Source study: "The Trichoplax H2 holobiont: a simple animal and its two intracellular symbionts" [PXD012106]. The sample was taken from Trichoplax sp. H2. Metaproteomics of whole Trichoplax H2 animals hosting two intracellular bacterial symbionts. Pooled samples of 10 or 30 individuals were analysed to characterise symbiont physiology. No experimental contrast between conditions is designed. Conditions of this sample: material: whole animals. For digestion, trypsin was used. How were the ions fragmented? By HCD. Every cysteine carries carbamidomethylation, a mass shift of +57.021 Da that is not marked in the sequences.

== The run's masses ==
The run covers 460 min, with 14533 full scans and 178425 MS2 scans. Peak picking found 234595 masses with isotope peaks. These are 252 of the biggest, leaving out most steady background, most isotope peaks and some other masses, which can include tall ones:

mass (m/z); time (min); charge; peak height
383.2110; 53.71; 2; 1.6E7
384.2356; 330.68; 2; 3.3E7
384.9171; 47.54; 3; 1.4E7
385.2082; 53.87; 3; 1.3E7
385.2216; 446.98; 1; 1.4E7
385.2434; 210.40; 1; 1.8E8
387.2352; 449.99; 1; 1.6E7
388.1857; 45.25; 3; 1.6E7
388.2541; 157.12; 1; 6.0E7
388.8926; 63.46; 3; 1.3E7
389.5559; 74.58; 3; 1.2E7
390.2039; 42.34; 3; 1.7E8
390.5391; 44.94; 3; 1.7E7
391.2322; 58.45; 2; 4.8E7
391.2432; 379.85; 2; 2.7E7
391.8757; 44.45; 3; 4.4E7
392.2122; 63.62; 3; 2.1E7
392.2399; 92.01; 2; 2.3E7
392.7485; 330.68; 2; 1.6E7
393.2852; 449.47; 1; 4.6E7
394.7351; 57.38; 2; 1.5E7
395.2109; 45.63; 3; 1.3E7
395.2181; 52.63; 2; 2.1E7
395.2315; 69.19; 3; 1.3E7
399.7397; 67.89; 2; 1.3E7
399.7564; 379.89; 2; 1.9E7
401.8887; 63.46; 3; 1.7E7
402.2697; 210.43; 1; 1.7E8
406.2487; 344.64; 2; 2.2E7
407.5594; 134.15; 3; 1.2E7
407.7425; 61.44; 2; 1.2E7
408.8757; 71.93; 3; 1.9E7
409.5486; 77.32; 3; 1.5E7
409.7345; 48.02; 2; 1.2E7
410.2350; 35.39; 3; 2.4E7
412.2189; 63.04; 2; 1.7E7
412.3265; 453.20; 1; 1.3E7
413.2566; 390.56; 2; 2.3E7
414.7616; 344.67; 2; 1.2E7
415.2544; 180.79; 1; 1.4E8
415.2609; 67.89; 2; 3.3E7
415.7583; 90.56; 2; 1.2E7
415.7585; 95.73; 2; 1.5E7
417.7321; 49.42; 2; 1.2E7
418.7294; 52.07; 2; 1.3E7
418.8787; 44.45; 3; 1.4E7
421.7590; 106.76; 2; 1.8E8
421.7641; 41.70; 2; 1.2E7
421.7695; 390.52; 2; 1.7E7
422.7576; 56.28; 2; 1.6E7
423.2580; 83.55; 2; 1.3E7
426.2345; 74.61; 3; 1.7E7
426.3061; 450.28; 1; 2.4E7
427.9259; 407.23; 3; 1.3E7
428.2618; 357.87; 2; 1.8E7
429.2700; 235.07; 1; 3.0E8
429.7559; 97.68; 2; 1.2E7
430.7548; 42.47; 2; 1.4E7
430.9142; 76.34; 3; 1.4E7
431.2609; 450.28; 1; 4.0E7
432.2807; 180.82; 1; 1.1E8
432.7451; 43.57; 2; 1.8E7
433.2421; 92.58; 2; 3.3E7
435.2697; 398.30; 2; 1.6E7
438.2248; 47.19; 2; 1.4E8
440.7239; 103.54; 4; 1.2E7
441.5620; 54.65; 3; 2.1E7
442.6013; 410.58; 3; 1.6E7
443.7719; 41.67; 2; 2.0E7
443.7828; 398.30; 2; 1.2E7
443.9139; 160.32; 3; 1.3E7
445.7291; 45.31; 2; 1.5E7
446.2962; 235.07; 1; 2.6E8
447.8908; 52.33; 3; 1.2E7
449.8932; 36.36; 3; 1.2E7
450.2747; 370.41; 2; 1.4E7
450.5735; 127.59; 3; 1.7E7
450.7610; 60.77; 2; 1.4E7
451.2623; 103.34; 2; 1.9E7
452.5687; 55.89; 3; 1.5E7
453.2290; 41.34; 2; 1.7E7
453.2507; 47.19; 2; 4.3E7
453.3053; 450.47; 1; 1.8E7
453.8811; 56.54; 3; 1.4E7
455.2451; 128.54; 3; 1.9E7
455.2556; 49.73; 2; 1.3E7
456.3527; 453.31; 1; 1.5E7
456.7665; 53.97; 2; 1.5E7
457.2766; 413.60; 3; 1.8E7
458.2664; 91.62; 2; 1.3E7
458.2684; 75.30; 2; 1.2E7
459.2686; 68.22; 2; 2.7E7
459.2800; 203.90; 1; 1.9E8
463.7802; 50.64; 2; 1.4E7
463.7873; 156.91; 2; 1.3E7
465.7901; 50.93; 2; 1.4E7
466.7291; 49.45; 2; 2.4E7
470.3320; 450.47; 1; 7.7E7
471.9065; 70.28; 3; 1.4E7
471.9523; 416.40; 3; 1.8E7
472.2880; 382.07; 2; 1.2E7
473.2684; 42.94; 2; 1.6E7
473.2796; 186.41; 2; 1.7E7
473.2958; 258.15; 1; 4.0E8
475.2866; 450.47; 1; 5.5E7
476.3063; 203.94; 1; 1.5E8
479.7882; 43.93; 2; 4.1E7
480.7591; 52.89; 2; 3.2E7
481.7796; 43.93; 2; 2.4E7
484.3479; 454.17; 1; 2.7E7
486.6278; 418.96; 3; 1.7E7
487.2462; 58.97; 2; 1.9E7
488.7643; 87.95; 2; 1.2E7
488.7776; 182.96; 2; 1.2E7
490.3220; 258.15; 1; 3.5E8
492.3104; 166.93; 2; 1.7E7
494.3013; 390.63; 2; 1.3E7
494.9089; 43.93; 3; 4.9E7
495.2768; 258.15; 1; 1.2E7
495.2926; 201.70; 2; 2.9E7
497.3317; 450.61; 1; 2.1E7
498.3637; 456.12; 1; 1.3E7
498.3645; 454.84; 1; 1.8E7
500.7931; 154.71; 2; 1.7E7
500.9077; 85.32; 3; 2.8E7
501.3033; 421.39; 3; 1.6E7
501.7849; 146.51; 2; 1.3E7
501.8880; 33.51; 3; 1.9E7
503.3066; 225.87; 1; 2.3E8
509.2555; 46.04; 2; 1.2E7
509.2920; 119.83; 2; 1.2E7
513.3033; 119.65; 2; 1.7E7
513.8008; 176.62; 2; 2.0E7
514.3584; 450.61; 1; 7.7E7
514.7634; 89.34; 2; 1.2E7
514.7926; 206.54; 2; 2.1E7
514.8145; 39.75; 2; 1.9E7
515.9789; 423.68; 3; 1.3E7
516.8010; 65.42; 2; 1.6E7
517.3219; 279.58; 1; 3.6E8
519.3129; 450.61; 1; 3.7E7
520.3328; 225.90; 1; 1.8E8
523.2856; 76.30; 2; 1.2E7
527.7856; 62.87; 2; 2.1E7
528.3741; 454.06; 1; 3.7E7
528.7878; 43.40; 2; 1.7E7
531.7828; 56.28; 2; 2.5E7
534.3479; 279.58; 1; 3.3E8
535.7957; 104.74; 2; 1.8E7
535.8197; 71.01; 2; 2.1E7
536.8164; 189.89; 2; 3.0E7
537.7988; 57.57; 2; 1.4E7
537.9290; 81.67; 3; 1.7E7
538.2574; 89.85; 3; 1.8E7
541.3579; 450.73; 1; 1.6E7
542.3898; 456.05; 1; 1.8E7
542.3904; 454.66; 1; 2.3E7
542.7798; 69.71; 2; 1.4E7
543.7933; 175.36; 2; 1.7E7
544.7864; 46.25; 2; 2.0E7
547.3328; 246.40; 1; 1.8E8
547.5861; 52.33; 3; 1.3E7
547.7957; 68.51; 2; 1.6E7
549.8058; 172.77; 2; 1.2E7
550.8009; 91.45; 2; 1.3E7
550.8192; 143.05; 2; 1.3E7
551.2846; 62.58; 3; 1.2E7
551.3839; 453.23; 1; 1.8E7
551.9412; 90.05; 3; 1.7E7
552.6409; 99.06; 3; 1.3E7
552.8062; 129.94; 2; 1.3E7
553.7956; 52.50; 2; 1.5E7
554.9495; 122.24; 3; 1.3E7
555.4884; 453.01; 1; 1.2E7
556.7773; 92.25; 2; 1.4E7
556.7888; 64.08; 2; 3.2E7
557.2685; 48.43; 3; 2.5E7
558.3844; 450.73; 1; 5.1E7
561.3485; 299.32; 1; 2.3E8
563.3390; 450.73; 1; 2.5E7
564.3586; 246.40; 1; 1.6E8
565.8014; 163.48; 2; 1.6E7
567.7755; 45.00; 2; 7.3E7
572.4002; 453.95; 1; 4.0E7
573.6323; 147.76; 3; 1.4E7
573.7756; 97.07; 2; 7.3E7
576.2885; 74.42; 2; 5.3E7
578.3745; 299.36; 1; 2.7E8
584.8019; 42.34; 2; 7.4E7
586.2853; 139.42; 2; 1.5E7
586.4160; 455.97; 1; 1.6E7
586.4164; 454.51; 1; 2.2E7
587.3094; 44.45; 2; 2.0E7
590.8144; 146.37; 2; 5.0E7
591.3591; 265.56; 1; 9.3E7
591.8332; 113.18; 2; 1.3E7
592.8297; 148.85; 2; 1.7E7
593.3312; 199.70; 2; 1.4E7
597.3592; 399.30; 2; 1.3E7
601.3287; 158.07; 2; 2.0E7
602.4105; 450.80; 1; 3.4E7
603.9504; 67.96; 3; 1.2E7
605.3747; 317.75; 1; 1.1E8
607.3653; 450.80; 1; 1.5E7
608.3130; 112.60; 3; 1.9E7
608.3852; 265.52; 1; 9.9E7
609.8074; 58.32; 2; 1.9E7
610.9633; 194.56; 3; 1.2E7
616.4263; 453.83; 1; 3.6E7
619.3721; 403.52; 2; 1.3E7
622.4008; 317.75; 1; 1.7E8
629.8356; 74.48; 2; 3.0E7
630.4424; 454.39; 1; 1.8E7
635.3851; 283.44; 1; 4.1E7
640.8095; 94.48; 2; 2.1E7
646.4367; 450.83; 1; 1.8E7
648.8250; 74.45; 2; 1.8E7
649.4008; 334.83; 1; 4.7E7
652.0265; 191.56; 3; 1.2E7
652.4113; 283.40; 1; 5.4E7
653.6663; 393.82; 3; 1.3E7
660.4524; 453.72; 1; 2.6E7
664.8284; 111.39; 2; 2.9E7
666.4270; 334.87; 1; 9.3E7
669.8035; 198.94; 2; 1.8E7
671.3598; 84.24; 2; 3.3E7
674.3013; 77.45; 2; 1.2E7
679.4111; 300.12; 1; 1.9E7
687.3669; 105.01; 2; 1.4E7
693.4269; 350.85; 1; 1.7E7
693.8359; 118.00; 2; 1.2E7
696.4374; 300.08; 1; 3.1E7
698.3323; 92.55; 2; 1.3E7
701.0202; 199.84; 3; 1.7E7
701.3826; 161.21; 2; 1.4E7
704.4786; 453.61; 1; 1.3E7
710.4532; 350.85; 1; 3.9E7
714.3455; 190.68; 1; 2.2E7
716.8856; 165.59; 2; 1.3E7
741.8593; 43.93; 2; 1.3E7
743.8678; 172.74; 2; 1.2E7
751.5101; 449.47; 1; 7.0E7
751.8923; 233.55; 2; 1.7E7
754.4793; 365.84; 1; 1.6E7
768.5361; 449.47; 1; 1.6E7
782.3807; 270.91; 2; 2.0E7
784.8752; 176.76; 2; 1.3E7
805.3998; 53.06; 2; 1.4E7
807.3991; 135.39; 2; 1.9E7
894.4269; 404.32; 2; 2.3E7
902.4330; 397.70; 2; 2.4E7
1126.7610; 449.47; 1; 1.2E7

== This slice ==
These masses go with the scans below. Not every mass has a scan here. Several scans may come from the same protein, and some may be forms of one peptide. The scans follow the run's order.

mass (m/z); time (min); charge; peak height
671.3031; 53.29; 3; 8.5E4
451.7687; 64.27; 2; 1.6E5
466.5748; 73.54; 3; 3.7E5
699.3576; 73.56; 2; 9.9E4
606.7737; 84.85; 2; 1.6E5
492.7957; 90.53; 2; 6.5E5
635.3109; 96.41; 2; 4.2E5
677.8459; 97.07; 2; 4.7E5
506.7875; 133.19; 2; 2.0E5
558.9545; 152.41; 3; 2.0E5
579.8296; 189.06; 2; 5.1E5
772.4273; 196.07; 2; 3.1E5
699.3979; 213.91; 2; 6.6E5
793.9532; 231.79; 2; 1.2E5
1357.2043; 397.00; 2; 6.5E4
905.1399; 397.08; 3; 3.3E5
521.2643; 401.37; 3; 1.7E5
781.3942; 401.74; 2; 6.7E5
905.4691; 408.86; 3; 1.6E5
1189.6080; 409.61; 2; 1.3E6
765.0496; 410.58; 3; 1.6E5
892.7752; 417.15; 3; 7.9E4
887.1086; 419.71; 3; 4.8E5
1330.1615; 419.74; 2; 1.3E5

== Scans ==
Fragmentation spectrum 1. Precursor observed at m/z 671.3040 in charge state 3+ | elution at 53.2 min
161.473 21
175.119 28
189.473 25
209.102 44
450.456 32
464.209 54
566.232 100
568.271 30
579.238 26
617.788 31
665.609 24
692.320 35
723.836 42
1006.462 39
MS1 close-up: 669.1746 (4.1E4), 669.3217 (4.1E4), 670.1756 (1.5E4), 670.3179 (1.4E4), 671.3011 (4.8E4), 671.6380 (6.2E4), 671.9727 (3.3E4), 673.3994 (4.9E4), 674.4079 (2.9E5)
Top hit: HAQNDPDVEGEKLDSSDR [0.99]
Matched peaks: 175.119 [y(1)], 209.102 [b(2)], 464.209 [y(4)], 566.232 [b(5)], 568.271 [y(10)^2], 579.238 [y(5)], 617.788 [y(11)^2], 692.320 [y(6)], 723.836 [y(13)^2], 1006.462 [y(9)]

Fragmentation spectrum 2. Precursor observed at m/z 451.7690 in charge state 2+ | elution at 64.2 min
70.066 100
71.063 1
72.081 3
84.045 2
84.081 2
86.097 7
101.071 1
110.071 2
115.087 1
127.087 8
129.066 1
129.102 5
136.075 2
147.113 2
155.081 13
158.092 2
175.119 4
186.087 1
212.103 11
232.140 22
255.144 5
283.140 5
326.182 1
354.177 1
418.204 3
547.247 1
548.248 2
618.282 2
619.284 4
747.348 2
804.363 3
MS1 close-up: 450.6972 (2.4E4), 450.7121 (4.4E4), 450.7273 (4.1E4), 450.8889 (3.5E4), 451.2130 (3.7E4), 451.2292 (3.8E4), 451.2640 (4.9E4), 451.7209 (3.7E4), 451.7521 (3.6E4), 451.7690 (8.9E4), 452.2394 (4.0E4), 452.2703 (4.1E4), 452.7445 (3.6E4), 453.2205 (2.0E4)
Top hit: QQALTTIK [0.60]
Matched peaks: 84.045 [Imm-Q-NH3], 84.081 [Imm-K-NH3], 86.097 [Imm-L/I], 101.071 [a(1)], 129.102 [y(1)-H2O], 147.113 [y(1)]

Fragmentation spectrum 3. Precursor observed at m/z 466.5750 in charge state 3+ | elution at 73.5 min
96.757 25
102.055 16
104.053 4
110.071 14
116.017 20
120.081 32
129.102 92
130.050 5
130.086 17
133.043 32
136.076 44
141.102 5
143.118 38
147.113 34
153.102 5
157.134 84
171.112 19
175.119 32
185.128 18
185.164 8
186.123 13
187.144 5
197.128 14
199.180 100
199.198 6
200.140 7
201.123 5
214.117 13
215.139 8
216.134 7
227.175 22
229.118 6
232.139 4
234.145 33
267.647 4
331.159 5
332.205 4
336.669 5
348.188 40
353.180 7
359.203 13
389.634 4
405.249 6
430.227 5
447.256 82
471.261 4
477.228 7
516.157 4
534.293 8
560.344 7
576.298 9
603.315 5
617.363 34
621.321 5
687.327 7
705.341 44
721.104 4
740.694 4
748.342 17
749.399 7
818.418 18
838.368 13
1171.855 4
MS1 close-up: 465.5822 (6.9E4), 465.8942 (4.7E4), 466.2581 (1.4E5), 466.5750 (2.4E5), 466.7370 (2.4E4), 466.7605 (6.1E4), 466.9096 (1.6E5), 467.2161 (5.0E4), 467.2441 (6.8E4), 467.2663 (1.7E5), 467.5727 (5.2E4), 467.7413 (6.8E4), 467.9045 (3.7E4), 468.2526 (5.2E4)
Top hit: KLYESCGIVNSK [0.99]
Matched peaks: 102.055 [Imm-E], 129.102 [y(1)-H2O], 130.086 [y(1)-NH3], 133.043 [Imm-C(cam)], 136.076 [Imm-Y], 147.113 [y(1)], 216.134 [y(2)-H2O], 234.145 [y(2)], 267.647 [b(4)^2], 331.159 [y(3)-NH3], 348.188 [y(3)], 405.249 [b(3)], 430.227 [y(4)-NH3], 447.256 [y(4)], 534.293 [b(4)], 560.344 [y(5)], 603.315 [b(5)-H2O], 617.363 [y(6)], 621.321 [b(5)], 838.368 [b(7)]

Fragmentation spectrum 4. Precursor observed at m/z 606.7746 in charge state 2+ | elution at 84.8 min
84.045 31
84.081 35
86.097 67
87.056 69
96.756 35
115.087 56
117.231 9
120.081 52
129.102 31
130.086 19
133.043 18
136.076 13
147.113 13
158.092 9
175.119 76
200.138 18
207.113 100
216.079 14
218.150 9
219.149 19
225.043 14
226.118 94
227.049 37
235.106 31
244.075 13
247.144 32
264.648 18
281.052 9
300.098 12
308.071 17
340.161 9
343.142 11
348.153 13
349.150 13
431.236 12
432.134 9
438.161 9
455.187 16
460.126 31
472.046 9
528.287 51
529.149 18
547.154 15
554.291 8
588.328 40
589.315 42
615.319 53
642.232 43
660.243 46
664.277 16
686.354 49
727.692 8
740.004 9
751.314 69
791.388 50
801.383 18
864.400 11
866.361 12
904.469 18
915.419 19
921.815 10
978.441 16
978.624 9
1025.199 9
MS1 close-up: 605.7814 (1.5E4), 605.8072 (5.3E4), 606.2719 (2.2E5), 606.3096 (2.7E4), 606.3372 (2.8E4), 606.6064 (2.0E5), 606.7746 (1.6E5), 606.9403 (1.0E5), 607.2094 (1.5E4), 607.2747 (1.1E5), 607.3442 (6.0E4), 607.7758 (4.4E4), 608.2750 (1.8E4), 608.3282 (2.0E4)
Top hit: SFNLSTNNCR [0.99]
Matched peaks: 86.097 [Imm-L/I], 87.056 [Imm-N], 120.081 [Imm-F], 133.043 [Imm-C(cam)], 158.092 [y(1)-NH3], 175.119 [y(1)], 207.113 [a(2)], 235.106 [b(2)], 349.150 [b(3)], 664.277 [y(5)], 751.314 [y(6)], 864.400 [y(7)], 978.441 [y(8)]

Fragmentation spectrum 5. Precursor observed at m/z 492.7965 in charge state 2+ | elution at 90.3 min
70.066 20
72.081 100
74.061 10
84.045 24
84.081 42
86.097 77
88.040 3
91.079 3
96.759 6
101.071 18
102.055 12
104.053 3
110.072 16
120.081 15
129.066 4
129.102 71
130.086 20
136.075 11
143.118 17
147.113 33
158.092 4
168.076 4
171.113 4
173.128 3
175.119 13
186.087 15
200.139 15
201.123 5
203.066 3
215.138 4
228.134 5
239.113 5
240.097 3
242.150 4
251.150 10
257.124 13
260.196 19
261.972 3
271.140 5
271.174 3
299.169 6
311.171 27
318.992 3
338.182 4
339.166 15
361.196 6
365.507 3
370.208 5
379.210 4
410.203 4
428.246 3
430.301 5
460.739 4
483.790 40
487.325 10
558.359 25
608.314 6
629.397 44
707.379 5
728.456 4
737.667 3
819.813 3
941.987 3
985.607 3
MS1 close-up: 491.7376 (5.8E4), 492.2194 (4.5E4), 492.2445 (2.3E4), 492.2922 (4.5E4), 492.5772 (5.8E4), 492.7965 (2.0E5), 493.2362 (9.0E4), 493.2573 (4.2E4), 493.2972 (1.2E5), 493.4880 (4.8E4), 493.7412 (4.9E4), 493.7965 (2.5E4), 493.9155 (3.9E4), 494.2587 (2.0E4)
Top hit: QGAVAAGAVLK [0.99]
Matched peaks: 72.081 [Imm-V], 84.045 [Imm-Q-NH3], 84.081 [Imm-K-NH3], 86.097 [Imm-L/I], 101.071 [a(1)], 129.066 [internal GA], 129.102 [y(1)-H2O], 130.086 [y(1)-NH3], 143.118 [internal AV-CO], 147.113 [y(1)], 158.092 [a(2)], 168.076 [b(2)-H2O], 171.113 [internal AV], 186.087 [b(2)], 228.134 [internal GAV], 239.113 [b(3)-H2O], 240.097 [b(3)-NH3], 242.150 [internal AVA], 257.124 [b(3)], 260.196 [y(2)], 271.140 [internal AAGA], 299.169 [internal GAVA], 338.182 [b(4)-H2O], 339.166 [b(4)-NH3], 410.203 [b(5)-NH3], 430.301 [y(4)], 483.790 [precursor-H2O^2], 487.325 [y(5)], 558.359 [y(6)], 608.314 [b(8)-H2O], 629.397 [y(7)], 707.379 [b(9)-H2O]

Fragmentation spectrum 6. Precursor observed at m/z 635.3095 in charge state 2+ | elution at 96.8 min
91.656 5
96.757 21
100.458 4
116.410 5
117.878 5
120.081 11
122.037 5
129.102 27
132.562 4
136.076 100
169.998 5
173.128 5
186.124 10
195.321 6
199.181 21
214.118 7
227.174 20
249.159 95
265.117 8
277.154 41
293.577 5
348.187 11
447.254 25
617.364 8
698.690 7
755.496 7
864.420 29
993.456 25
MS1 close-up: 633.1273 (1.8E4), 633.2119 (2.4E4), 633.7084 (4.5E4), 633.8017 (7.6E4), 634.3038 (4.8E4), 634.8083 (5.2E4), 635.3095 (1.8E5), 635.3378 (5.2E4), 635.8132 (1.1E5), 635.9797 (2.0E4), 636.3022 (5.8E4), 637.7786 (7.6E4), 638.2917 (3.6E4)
Against scan 3, this peptide measures about 128.10 Da lighter. Shared peaks include scan 3's y(3), y(4) and y(6). Shifted by that mass: that scan's b(3) to 277.154 (b(2) here).
Top hit: LYESCGIVNSK [0.99]
Matched peaks: 129.102 [y(1)-H2O], 136.076 [Imm-Y], 186.124 [internal VN-CO], 214.118 [internal VN], 249.159 [a(2)], 277.154 [b(2)], 348.187 [y(3)], 447.254 [y(4)], 617.364 [y(6)], 864.420 [y(8)], 993.456 [y(9)]

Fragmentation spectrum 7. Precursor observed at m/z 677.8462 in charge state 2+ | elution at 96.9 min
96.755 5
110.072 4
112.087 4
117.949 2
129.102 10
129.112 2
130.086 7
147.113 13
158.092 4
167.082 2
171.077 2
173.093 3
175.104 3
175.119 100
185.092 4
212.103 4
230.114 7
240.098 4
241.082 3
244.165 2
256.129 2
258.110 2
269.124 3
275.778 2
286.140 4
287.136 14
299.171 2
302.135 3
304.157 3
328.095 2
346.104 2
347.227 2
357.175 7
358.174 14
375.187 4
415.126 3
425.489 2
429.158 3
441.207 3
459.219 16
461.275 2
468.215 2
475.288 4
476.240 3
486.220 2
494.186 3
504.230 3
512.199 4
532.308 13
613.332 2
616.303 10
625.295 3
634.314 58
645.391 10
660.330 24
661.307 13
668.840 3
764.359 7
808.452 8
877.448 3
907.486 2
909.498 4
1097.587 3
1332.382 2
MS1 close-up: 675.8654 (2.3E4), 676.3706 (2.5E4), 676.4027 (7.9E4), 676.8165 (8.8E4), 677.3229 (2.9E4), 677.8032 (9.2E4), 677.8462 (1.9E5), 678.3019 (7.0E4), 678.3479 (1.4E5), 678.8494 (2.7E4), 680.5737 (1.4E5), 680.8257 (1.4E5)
Top hit: QESTTYIANTVK [0.99]
Matched peaks: 129.102 [y(1)-H2O], 130.086 [y(1)-NH3], 147.113 [y(1)], 230.114 [a(2)], 240.098 [b(2)-H2O], 241.082 [b(2)-NH3], 258.110 [b(2)], 347.227 [y(3)], 429.158 [b(4)-NH3], 461.275 [y(4)], 532.308 [y(5)], 645.391 [y(6)], 668.840 [precursor-H2O^2], 808.452 [y(7)], 909.498 [y(8)], 1097.587 [y(10)]

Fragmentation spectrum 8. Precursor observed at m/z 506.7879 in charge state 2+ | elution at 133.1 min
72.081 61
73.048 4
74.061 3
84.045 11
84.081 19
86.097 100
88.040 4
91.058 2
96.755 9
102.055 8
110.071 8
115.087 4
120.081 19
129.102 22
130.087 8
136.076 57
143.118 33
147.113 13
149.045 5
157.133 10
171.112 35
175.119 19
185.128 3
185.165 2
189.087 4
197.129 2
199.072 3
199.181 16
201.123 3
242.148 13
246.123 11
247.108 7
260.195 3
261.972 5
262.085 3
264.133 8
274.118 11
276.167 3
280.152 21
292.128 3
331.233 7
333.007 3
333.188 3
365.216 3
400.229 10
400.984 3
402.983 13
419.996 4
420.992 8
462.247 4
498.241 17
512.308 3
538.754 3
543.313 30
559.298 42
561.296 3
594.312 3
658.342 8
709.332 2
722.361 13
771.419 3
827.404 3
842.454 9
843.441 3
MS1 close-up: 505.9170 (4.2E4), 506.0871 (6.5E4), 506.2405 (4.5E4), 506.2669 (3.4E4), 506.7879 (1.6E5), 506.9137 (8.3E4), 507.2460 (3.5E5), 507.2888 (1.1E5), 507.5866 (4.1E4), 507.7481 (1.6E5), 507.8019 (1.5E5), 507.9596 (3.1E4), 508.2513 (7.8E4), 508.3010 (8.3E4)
Top hit: VAAIDPDAIK [0.99]
Matched peaks: 72.081 [Imm-V], 84.081 [Imm-K-NH3], 86.097 [Imm-L/I], 88.040 [Imm-D], 129.102 [y(1)-H2O], 130.087 [y(1)-NH3], 143.118 [a(2)], 147.113 [y(1)], 157.133 [internal AI-CO], 171.112 [b(2)], 185.128 [internal AI], 242.148 [b(3)], 260.195 [y(2)], 331.233 [y(3)], 543.313 [y(5)], 658.342 [y(6)], 771.419 [y(7)], 842.454 [y(8)]

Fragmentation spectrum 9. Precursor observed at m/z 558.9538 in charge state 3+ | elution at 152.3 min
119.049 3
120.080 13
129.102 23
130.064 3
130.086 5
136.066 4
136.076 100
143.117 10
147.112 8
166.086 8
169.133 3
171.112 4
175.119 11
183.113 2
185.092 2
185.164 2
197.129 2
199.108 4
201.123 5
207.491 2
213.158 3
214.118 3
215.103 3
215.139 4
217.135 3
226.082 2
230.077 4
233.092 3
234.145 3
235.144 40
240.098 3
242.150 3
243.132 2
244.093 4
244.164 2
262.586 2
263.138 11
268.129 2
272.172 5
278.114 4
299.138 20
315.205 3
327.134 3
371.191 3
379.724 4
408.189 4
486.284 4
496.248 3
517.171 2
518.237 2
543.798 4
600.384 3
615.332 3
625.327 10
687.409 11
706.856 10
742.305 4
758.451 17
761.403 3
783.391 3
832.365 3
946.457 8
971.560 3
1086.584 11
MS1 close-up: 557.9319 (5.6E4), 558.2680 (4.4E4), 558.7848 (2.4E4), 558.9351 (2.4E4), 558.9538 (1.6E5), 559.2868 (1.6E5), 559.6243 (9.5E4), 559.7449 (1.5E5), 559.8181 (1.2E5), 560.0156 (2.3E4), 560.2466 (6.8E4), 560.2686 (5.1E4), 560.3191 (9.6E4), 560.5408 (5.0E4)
Top hit: VYYYDGGVASSLKPR [0.99]
Matched peaks: 136.076 [Imm-Y], 143.117 [internal VA-CO], 171.112 [internal VA], 175.119 [y(1)], 183.113 [internal SL-H2O], 201.123 [internal SL], 214.118 [internal GGV], 230.077 [internal DGG], 235.144 [a(2)], 263.138 [b(2)], 272.172 [y(2)], 299.138 [internal YY-CO], 327.134 [internal YY], 379.724 [y(7)^2], 408.189 [b(3)-H2O], 486.284 [y(10)^2], 543.798 [y(11)^2], 600.384 [y(5)], 625.327 [y(12)^2], 687.409 [y(6)], 706.856 [y(13)^2], 758.451 [y(7)], 971.560 [y(10)], 1086.584 [y(11)]

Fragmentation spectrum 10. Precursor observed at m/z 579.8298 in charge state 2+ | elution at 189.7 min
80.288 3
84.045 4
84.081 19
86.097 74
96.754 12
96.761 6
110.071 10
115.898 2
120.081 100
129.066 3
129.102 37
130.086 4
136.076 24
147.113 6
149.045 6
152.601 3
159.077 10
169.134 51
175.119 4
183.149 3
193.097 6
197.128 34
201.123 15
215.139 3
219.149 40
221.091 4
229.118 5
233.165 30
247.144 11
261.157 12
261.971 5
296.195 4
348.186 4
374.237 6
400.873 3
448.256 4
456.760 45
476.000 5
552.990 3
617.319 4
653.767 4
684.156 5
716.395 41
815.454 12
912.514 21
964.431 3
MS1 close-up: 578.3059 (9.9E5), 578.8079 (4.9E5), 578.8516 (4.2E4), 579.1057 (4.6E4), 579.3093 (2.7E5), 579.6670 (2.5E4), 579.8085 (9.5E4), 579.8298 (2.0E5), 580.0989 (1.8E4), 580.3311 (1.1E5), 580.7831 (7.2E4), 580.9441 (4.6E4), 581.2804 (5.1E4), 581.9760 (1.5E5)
Top hit: FVPVVQDLGGK [0.99]
Matched peaks: 84.045 [Imm-Q-NH3], 84.081 [Imm-K-NH3], 86.097 [Imm-L/I], 120.081 [Imm-F], 129.102 [y(1)-H2O], 130.086 [y(1)-NH3], 147.113 [y(1)], 169.134 [internal VP-CO], 197.128 [internal VP], 201.123 [internal DL-CO], 219.149 [a(2)], 229.118 [internal DL], 247.144 [b(2)], 261.157 [y(3)], 296.195 [internal VPV], 374.237 [y(4)], 456.760 [y(9)^2], 617.319 [y(6)], 716.395 [y(7)], 815.454 [y(8)], 912.514 [y(9)]

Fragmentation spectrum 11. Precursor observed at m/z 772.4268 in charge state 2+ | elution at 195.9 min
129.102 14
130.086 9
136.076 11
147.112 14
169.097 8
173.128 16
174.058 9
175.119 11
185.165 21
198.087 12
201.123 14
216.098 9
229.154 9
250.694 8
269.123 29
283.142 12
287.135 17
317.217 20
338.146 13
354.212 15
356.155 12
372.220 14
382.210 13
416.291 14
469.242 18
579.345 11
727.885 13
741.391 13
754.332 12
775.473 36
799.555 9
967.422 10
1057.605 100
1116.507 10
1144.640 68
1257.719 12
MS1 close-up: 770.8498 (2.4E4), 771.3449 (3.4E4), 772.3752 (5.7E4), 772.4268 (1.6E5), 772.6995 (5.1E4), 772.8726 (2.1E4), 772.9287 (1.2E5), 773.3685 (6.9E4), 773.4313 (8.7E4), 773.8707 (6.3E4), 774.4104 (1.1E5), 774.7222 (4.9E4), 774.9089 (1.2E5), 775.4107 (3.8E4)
Top hit: AGGTLSPANPVYVGIK [0.99]
Matched peaks: 129.102 [y(1)-H2O], 130.086 [y(1)-NH3], 136.076 [Imm-Y], 147.112 [y(1)], 169.097 [internal PA], 173.128 [internal LS-CO], 198.087 [internal GGT-H2O], 201.123 [internal LS], 216.098 [internal GGT], 269.123 [b(4)-H2O], 283.142 [internal PAN], 287.135 [b(4)], 317.217 [y(3)], 382.210 [b(5)-H2O], 416.291 [y(4)], 469.242 [b(6)-H2O], 579.345 [y(5)], 775.473 [y(7)], 1057.605 [y(10)], 1144.640 [y(11)], 1257.719 [y(12)]

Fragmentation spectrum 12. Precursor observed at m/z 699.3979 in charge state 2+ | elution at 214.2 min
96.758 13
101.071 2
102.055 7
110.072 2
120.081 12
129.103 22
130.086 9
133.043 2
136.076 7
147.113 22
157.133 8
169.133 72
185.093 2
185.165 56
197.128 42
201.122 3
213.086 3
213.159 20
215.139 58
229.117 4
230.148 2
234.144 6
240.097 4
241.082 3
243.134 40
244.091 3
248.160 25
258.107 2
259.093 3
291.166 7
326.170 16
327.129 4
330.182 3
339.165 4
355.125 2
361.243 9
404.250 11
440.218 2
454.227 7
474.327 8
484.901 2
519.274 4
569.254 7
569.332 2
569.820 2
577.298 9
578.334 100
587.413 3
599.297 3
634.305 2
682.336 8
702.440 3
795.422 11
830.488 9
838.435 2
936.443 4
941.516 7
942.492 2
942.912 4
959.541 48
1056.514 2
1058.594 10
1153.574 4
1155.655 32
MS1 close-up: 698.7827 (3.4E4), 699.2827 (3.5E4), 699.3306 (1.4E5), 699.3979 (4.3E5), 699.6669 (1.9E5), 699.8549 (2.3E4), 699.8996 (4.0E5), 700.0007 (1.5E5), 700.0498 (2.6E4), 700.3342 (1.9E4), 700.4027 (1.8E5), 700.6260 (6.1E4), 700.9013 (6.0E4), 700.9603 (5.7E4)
Top hit: IEPVEQDILLTK [0.99]
Matched peaks: 101.071 [Imm-Q], 102.055 [Imm-E], 129.103 [y(1)-H2O], 130.086 [y(1)-NH3], 147.113 [y(1)], 169.133 [internal PV-CO], 197.128 [internal PV], 201.122 [internal VE-CO], 215.139 [a(2)], 229.117 [internal VE], 230.148 [y(2)-H2O], 240.097 [internal EQ-H2O], 243.134 [b(2)], 244.091 [internal QD], 248.160 [y(2)], 258.107 [internal EQ], 326.170 [internal EPV], 361.243 [y(3)], 454.227 [internal PVEQ], 474.327 [y(4)], 569.254 [internal PVEQD], 569.332 [y(10)-H2O^2], 569.820 [y(10)-NH3^2], 578.334 [y(10)^2], 587.413 [y(5)], 682.336 [internal PVEQDI], 702.440 [y(6)], 830.488 [y(7)], 941.516 [y(8)-H2O], 959.541 [y(8)], 1058.594 [y(9)], 1155.655 [y(10)]

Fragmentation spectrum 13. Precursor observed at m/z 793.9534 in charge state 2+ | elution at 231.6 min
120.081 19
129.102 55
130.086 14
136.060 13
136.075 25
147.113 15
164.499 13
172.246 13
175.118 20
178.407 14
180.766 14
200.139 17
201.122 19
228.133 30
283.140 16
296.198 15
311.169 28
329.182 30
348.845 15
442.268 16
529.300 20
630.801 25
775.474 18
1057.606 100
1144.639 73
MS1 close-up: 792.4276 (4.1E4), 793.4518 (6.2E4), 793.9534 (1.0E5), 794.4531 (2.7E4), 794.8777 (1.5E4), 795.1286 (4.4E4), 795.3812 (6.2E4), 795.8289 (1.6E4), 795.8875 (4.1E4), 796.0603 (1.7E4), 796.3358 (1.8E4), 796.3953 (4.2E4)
Top hit: AGVTLSPANPVYVGIK selected as M+1 [0.90]
Matched peaks: 129.102 [y(1)-H2O], 130.086 [y(1)-NH3], 136.075 [Imm-Y], 147.113 [y(1)], 200.139 [a(3)], 201.122 [internal VT], 228.133 [b(3)], 283.140 [internal PAN], 311.169 [b(4)-H2O], 329.182 [b(4)], 442.268 [b(5)], 529.300 [b(6)], 775.474 [y(7)], 1057.606 [y(10)], 1144.639 [y(11)]

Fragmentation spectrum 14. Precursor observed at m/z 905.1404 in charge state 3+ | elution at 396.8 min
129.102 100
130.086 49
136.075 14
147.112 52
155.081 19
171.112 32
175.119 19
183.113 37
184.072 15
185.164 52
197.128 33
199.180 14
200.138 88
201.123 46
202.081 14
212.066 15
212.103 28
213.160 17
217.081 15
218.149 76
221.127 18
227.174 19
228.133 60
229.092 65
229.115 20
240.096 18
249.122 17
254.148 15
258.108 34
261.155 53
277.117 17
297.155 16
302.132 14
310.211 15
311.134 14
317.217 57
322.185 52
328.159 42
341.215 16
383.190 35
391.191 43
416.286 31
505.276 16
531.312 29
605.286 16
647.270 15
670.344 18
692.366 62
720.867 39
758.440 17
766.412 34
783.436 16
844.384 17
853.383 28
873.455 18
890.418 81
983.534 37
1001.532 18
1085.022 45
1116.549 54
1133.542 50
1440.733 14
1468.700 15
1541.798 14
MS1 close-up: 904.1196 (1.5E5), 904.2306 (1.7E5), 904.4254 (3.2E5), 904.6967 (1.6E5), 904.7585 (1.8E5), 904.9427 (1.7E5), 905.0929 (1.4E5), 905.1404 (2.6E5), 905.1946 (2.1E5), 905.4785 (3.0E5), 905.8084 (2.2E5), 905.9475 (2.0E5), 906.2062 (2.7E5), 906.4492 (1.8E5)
Top hit: NNVTQLLLTFEGPGLDQDNIDVVAK [0.99]
Matched peaks: 129.102 [y(1)-H2O], 130.086 [y(1)-NH3], 147.112 [y(1)], 200.138 [y(2)-H2O], 201.123 [y(2)-NH3], 212.066 [b(2)-NH3], 212.103 [internal GPG], 218.149 [y(2)], 229.092 [b(2)], 311.134 [b(3)-NH3], 317.217 [y(3)], 328.159 [b(3)], 383.190 [internal PGLD], 416.286 [y(4)], 531.312 [y(5)], 670.344 [b(6)], 692.366 [y(13)^2], 720.867 [y(14)^2], 758.440 [y(7)], 766.412 [b(7)-NH3], 783.436 [b(7)], 873.455 [y(8)], 1001.532 [y(9)], 1116.549 [y(10)], 1440.733 [y(14)]

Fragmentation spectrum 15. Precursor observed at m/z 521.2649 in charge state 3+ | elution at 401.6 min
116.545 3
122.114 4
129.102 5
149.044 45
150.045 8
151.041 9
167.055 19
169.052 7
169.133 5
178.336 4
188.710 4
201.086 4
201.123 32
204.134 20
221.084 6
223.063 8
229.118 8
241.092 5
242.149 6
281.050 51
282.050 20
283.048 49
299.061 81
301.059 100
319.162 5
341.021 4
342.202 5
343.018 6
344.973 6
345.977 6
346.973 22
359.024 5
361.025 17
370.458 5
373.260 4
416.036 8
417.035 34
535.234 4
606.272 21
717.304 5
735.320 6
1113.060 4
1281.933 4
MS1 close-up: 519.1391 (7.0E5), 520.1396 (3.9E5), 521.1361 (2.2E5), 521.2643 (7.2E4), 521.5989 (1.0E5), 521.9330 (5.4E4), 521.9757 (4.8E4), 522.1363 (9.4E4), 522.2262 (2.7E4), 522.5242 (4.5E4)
Top hit: DLLQLMIEASEDGK [0.99]
Matched peaks: 129.102 [y(1)-H2O], 201.123 [a(2)], 204.134 [y(2)], 229.118 [b(2)], 319.162 [y(3)], 342.202 [b(3)], 535.234 [y(5)], 606.272 [y(6)], 717.304 [y(7)-H2O], 735.320 [y(7)]

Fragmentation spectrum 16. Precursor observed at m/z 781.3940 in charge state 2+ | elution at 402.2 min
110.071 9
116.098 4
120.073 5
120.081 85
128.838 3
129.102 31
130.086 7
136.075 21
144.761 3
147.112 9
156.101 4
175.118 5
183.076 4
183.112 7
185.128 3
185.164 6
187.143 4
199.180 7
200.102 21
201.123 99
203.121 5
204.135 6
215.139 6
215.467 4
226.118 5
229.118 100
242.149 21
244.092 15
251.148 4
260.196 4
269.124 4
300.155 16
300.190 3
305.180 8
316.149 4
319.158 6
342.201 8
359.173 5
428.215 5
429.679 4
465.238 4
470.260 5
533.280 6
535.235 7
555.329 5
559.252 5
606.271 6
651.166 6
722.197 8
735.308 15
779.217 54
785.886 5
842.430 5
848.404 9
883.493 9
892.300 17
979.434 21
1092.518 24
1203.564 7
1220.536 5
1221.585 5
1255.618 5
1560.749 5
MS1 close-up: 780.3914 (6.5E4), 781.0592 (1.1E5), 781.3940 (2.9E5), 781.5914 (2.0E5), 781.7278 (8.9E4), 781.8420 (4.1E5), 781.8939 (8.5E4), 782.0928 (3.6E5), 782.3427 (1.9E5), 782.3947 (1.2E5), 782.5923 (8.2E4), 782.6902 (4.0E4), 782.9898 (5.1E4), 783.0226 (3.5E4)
Same neutral mass as scan 15, in a different charge state. Recurring here: that scan's b(2), b(3), y(2), y(3), y(5), y(6) and y(7).
Top hit: DLLQLMIEASEDGK [0.99]
Matched peaks: 129.102 [y(1)-H2O], 130.086 [y(1)-NH3], 147.112 [y(1)], 201.123 [a(2)], 204.135 [y(2)], 229.118 [b(2)], 242.149 [internal LQ], 319.158 [y(3)], 342.201 [b(3)], 470.260 [b(4)], 535.235 [y(5)], 606.271 [y(6)], 735.308 [y(7)], 848.404 [y(8)], 979.434 [y(9)], 1092.518 [y(10)], 1203.564 [y(11)-NH3]

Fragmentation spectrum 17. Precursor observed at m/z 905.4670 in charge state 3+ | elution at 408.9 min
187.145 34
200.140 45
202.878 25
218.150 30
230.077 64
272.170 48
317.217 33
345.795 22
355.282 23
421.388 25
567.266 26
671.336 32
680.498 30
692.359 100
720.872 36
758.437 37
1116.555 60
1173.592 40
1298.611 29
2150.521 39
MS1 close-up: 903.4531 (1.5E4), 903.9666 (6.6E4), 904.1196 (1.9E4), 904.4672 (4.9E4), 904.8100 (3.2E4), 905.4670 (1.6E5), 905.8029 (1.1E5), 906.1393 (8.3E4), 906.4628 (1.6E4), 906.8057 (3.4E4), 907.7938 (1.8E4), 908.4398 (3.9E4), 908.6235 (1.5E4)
Compared with scan 14, this peptide measures about 0.98 Da heavier. Recurring here: scan 14's y(2), y(3), y(7), y(10), y(13)^2 and y(14)^2. Moved by the same mass: that scan's b(2) to 230.077, b(6) to 671.336.
Top hit: NN(deam)VTQLLLTFEGPGLDQDNIDVVAK [0.55]; N(deam)NVTQLLLTFEGPGLDQDNIDVVAK [0.35]
Matched peaks for the leading candidate: 200.140 [y(2)-H2O], 218.150 [y(2)], 230.077 [b(2)], 317.217 [y(3)], 671.336 [b(6)], 692.359 [y(13)^2], 720.872 [y(14)^2], 758.437 [y(7)], 1116.555 [y(10)]

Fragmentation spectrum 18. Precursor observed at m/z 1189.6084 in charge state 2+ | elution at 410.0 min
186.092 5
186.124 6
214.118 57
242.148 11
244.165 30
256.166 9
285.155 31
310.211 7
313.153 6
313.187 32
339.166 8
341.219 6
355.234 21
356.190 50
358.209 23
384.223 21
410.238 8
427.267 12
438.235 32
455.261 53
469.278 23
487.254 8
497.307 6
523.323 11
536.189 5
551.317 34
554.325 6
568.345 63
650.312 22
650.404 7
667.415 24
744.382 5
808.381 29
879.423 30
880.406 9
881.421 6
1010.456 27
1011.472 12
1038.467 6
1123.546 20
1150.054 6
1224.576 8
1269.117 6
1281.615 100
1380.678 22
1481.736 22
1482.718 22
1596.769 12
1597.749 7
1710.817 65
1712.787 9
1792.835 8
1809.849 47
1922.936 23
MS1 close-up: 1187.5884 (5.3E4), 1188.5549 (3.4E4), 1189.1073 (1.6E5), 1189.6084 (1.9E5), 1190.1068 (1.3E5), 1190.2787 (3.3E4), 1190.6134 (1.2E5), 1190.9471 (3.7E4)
Top hit: no reliable match

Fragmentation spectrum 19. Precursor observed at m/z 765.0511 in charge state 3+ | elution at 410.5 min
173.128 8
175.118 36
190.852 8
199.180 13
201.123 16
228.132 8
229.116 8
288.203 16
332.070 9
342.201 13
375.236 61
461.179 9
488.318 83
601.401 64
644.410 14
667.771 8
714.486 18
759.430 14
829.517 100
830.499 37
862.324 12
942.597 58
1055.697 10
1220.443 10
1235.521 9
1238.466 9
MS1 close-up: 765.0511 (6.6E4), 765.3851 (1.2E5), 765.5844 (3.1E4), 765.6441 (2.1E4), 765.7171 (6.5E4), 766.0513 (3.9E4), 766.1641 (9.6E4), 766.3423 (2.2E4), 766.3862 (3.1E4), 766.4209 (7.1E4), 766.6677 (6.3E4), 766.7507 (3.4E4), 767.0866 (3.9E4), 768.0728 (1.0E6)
Top hit: MSQNTNADSDSSLLDILLSLR [0.99]
Matched peaks: 173.128 [internal SL-CO], 175.118 [y(1)], 201.123 [internal SL], 229.116 [internal LD], 288.203 [y(2)], 342.201 [internal LLD], 375.236 [y(3)], 461.179 [b(4)], 488.318 [y(4)], 601.401 [y(5)], 714.486 [y(6)], 829.517 [y(7)], 862.324 [b(8)], 942.597 [y(8)], 1055.697 [y(9)], 1220.443 [b(12)-H2O], 1238.466 [b(12)]

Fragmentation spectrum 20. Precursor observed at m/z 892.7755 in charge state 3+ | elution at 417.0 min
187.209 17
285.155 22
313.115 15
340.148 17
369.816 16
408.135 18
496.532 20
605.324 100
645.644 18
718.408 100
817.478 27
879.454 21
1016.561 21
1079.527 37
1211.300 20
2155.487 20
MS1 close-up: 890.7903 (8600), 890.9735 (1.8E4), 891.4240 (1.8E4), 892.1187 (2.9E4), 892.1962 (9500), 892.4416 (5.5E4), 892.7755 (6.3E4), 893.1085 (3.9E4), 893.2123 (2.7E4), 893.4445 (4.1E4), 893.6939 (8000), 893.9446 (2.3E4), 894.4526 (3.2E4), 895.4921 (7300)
Top hit: GVIDYESVSELQYLDM(ox)VLSETLR selected as M+1 [0.60]
Matched peaks: 605.324 [y(5)], 718.408 [y(6)], 817.478 [y(7)], 1079.527 [y(9)]

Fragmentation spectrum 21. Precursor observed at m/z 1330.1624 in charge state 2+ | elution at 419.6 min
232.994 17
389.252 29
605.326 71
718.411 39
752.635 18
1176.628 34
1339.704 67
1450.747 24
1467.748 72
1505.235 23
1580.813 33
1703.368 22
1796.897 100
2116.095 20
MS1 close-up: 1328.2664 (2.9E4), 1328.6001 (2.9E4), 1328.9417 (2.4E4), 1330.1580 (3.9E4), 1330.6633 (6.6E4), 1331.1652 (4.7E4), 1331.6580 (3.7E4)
Top hit: GVIDYESVSELQYLDMVLSETLR [0.90]
Matched peaks: 389.252 [y(3)], 605.326 [y(5)], 718.411 [y(6)], 1176.628 [y(10)], 1339.704 [y(11)], 1450.747 [y(12)-NH3], 1467.748 [y(12)], 1580.813 [y(13)], 1796.897 [y(15)]

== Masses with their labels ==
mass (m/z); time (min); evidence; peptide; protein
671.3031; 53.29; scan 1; HAQNDPDVEGEKLDSSDR; Abasic site processing protein HMCES (B3RVM1)
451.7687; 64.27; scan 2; QQALTTIK (uncertain); Cytochrome P450 (B3RNK3), if the peptide is right
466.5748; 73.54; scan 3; KLYESCGIVNSK; FAM124 domain-containing protein (B3RPG1)
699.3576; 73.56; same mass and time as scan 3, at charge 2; KLYESCGIVNSK; FAM124 domain-containing protein (B3RPG1)
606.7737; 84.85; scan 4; SFNLSTNNCR; Abasic site processing protein HMCES (B3RVM1)
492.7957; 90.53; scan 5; QGAVAAGAVLK; FAM124 domain-containing protein (B3RPG1)
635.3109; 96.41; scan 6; LYESCGIVNSK; FAM124 domain-containing protein (B3RPG1)
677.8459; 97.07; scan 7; QESTTYIANTVK; Cytochrome P450 (B3RRF2)
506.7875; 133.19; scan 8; VAAIDPDAIK; Cytochrome P450 (B3RNK3)
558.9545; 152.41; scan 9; VYYYDGGVASSLKPR; FAM124 domain-containing protein (B3RPG1)
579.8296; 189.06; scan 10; FVPVVQDLGGK; FAM124 domain-containing protein (B3RPG1)
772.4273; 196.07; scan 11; AGGTLSPANPVYVGIK; a variant or close relative of Cytochrome P450 (B3RRF2)
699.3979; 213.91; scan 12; IEPVEQDILLTK; FAM124 domain-containing protein (B3RPG1)
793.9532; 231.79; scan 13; AGVTLSPANPVYVGIK selected as M+1; Cytochrome P450 (B3RRF2)
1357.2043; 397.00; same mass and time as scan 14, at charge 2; NNVTQLLLTFEGPGLDQDNIDVVAK; FAM124 domain-containing protein (B3RPG1)
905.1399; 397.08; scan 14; NNVTQLLLTFEGPGLDQDNIDVVAK; FAM124 domain-containing protein (B3RPG1)
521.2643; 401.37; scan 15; DLLQLMIEASEDGK; Cytochrome P450 (B3RRF2)
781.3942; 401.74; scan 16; DLLQLMIEASEDGK; Cytochrome P450 (B3RRF2)
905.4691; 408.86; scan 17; NN(deam)VTQLLLTFEGPGLDQDNIDVVAK (uncertain); FAM124 domain-containing protein (B3RPG1)
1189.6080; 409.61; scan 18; unknown; -
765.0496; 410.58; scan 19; MSQNTNADSDSSLLDILLSLR; Cytochrome P450 (B3RNK3)
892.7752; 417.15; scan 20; GVIDYESVSELQYLDM(ox)VLSETLR selected as M+1 (uncertain); Cytochrome P450 (B3RRF2), if the peptide is right
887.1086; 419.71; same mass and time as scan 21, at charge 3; GVIDYESVSELQYLDMVLSETLR; Cytochrome P450 (B3RRF2)
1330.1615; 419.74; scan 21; GVIDYESVSELQYLDMVLSETLR; Cytochrome P450 (B3RRF2)

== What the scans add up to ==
- Scans 1 and 4: 2 peptides of Abasic site processing protein HMCES (TRIADDRAFT_24378, B3RVM1, Trichoplax adhaerens). These scans cover residues 60-77 and 97-106 of its 280 residues.
- Scans 3, 5, 6, 9, 10, 12, 14 and 17: 7 peptides of FAM124 domain-containing protein (TRIADDRAFT_53522, B3RPG1, Trichoplax adhaerens). These scans cover residues 26-40, 59-95, 143-154, 221-231 and 279-289 of its 401 residues.
- Scans 7, 11, 13, 15, 16 and 21: 5 peptides of Cytochrome P450 (TRIADDRAFT_22450, B3RRF2, Trichoplax adhaerens) or of its close relatives. Scan 20 may belong here too.
- Scans 8 and 19: 2 peptides of Cytochrome P450 (TRIADDRAFT_53196, B3RNK3, Trichoplax adhaerens). These scans cover residues 84-93 and 264-284 of its 497 residues. Scan 2 may belong here too.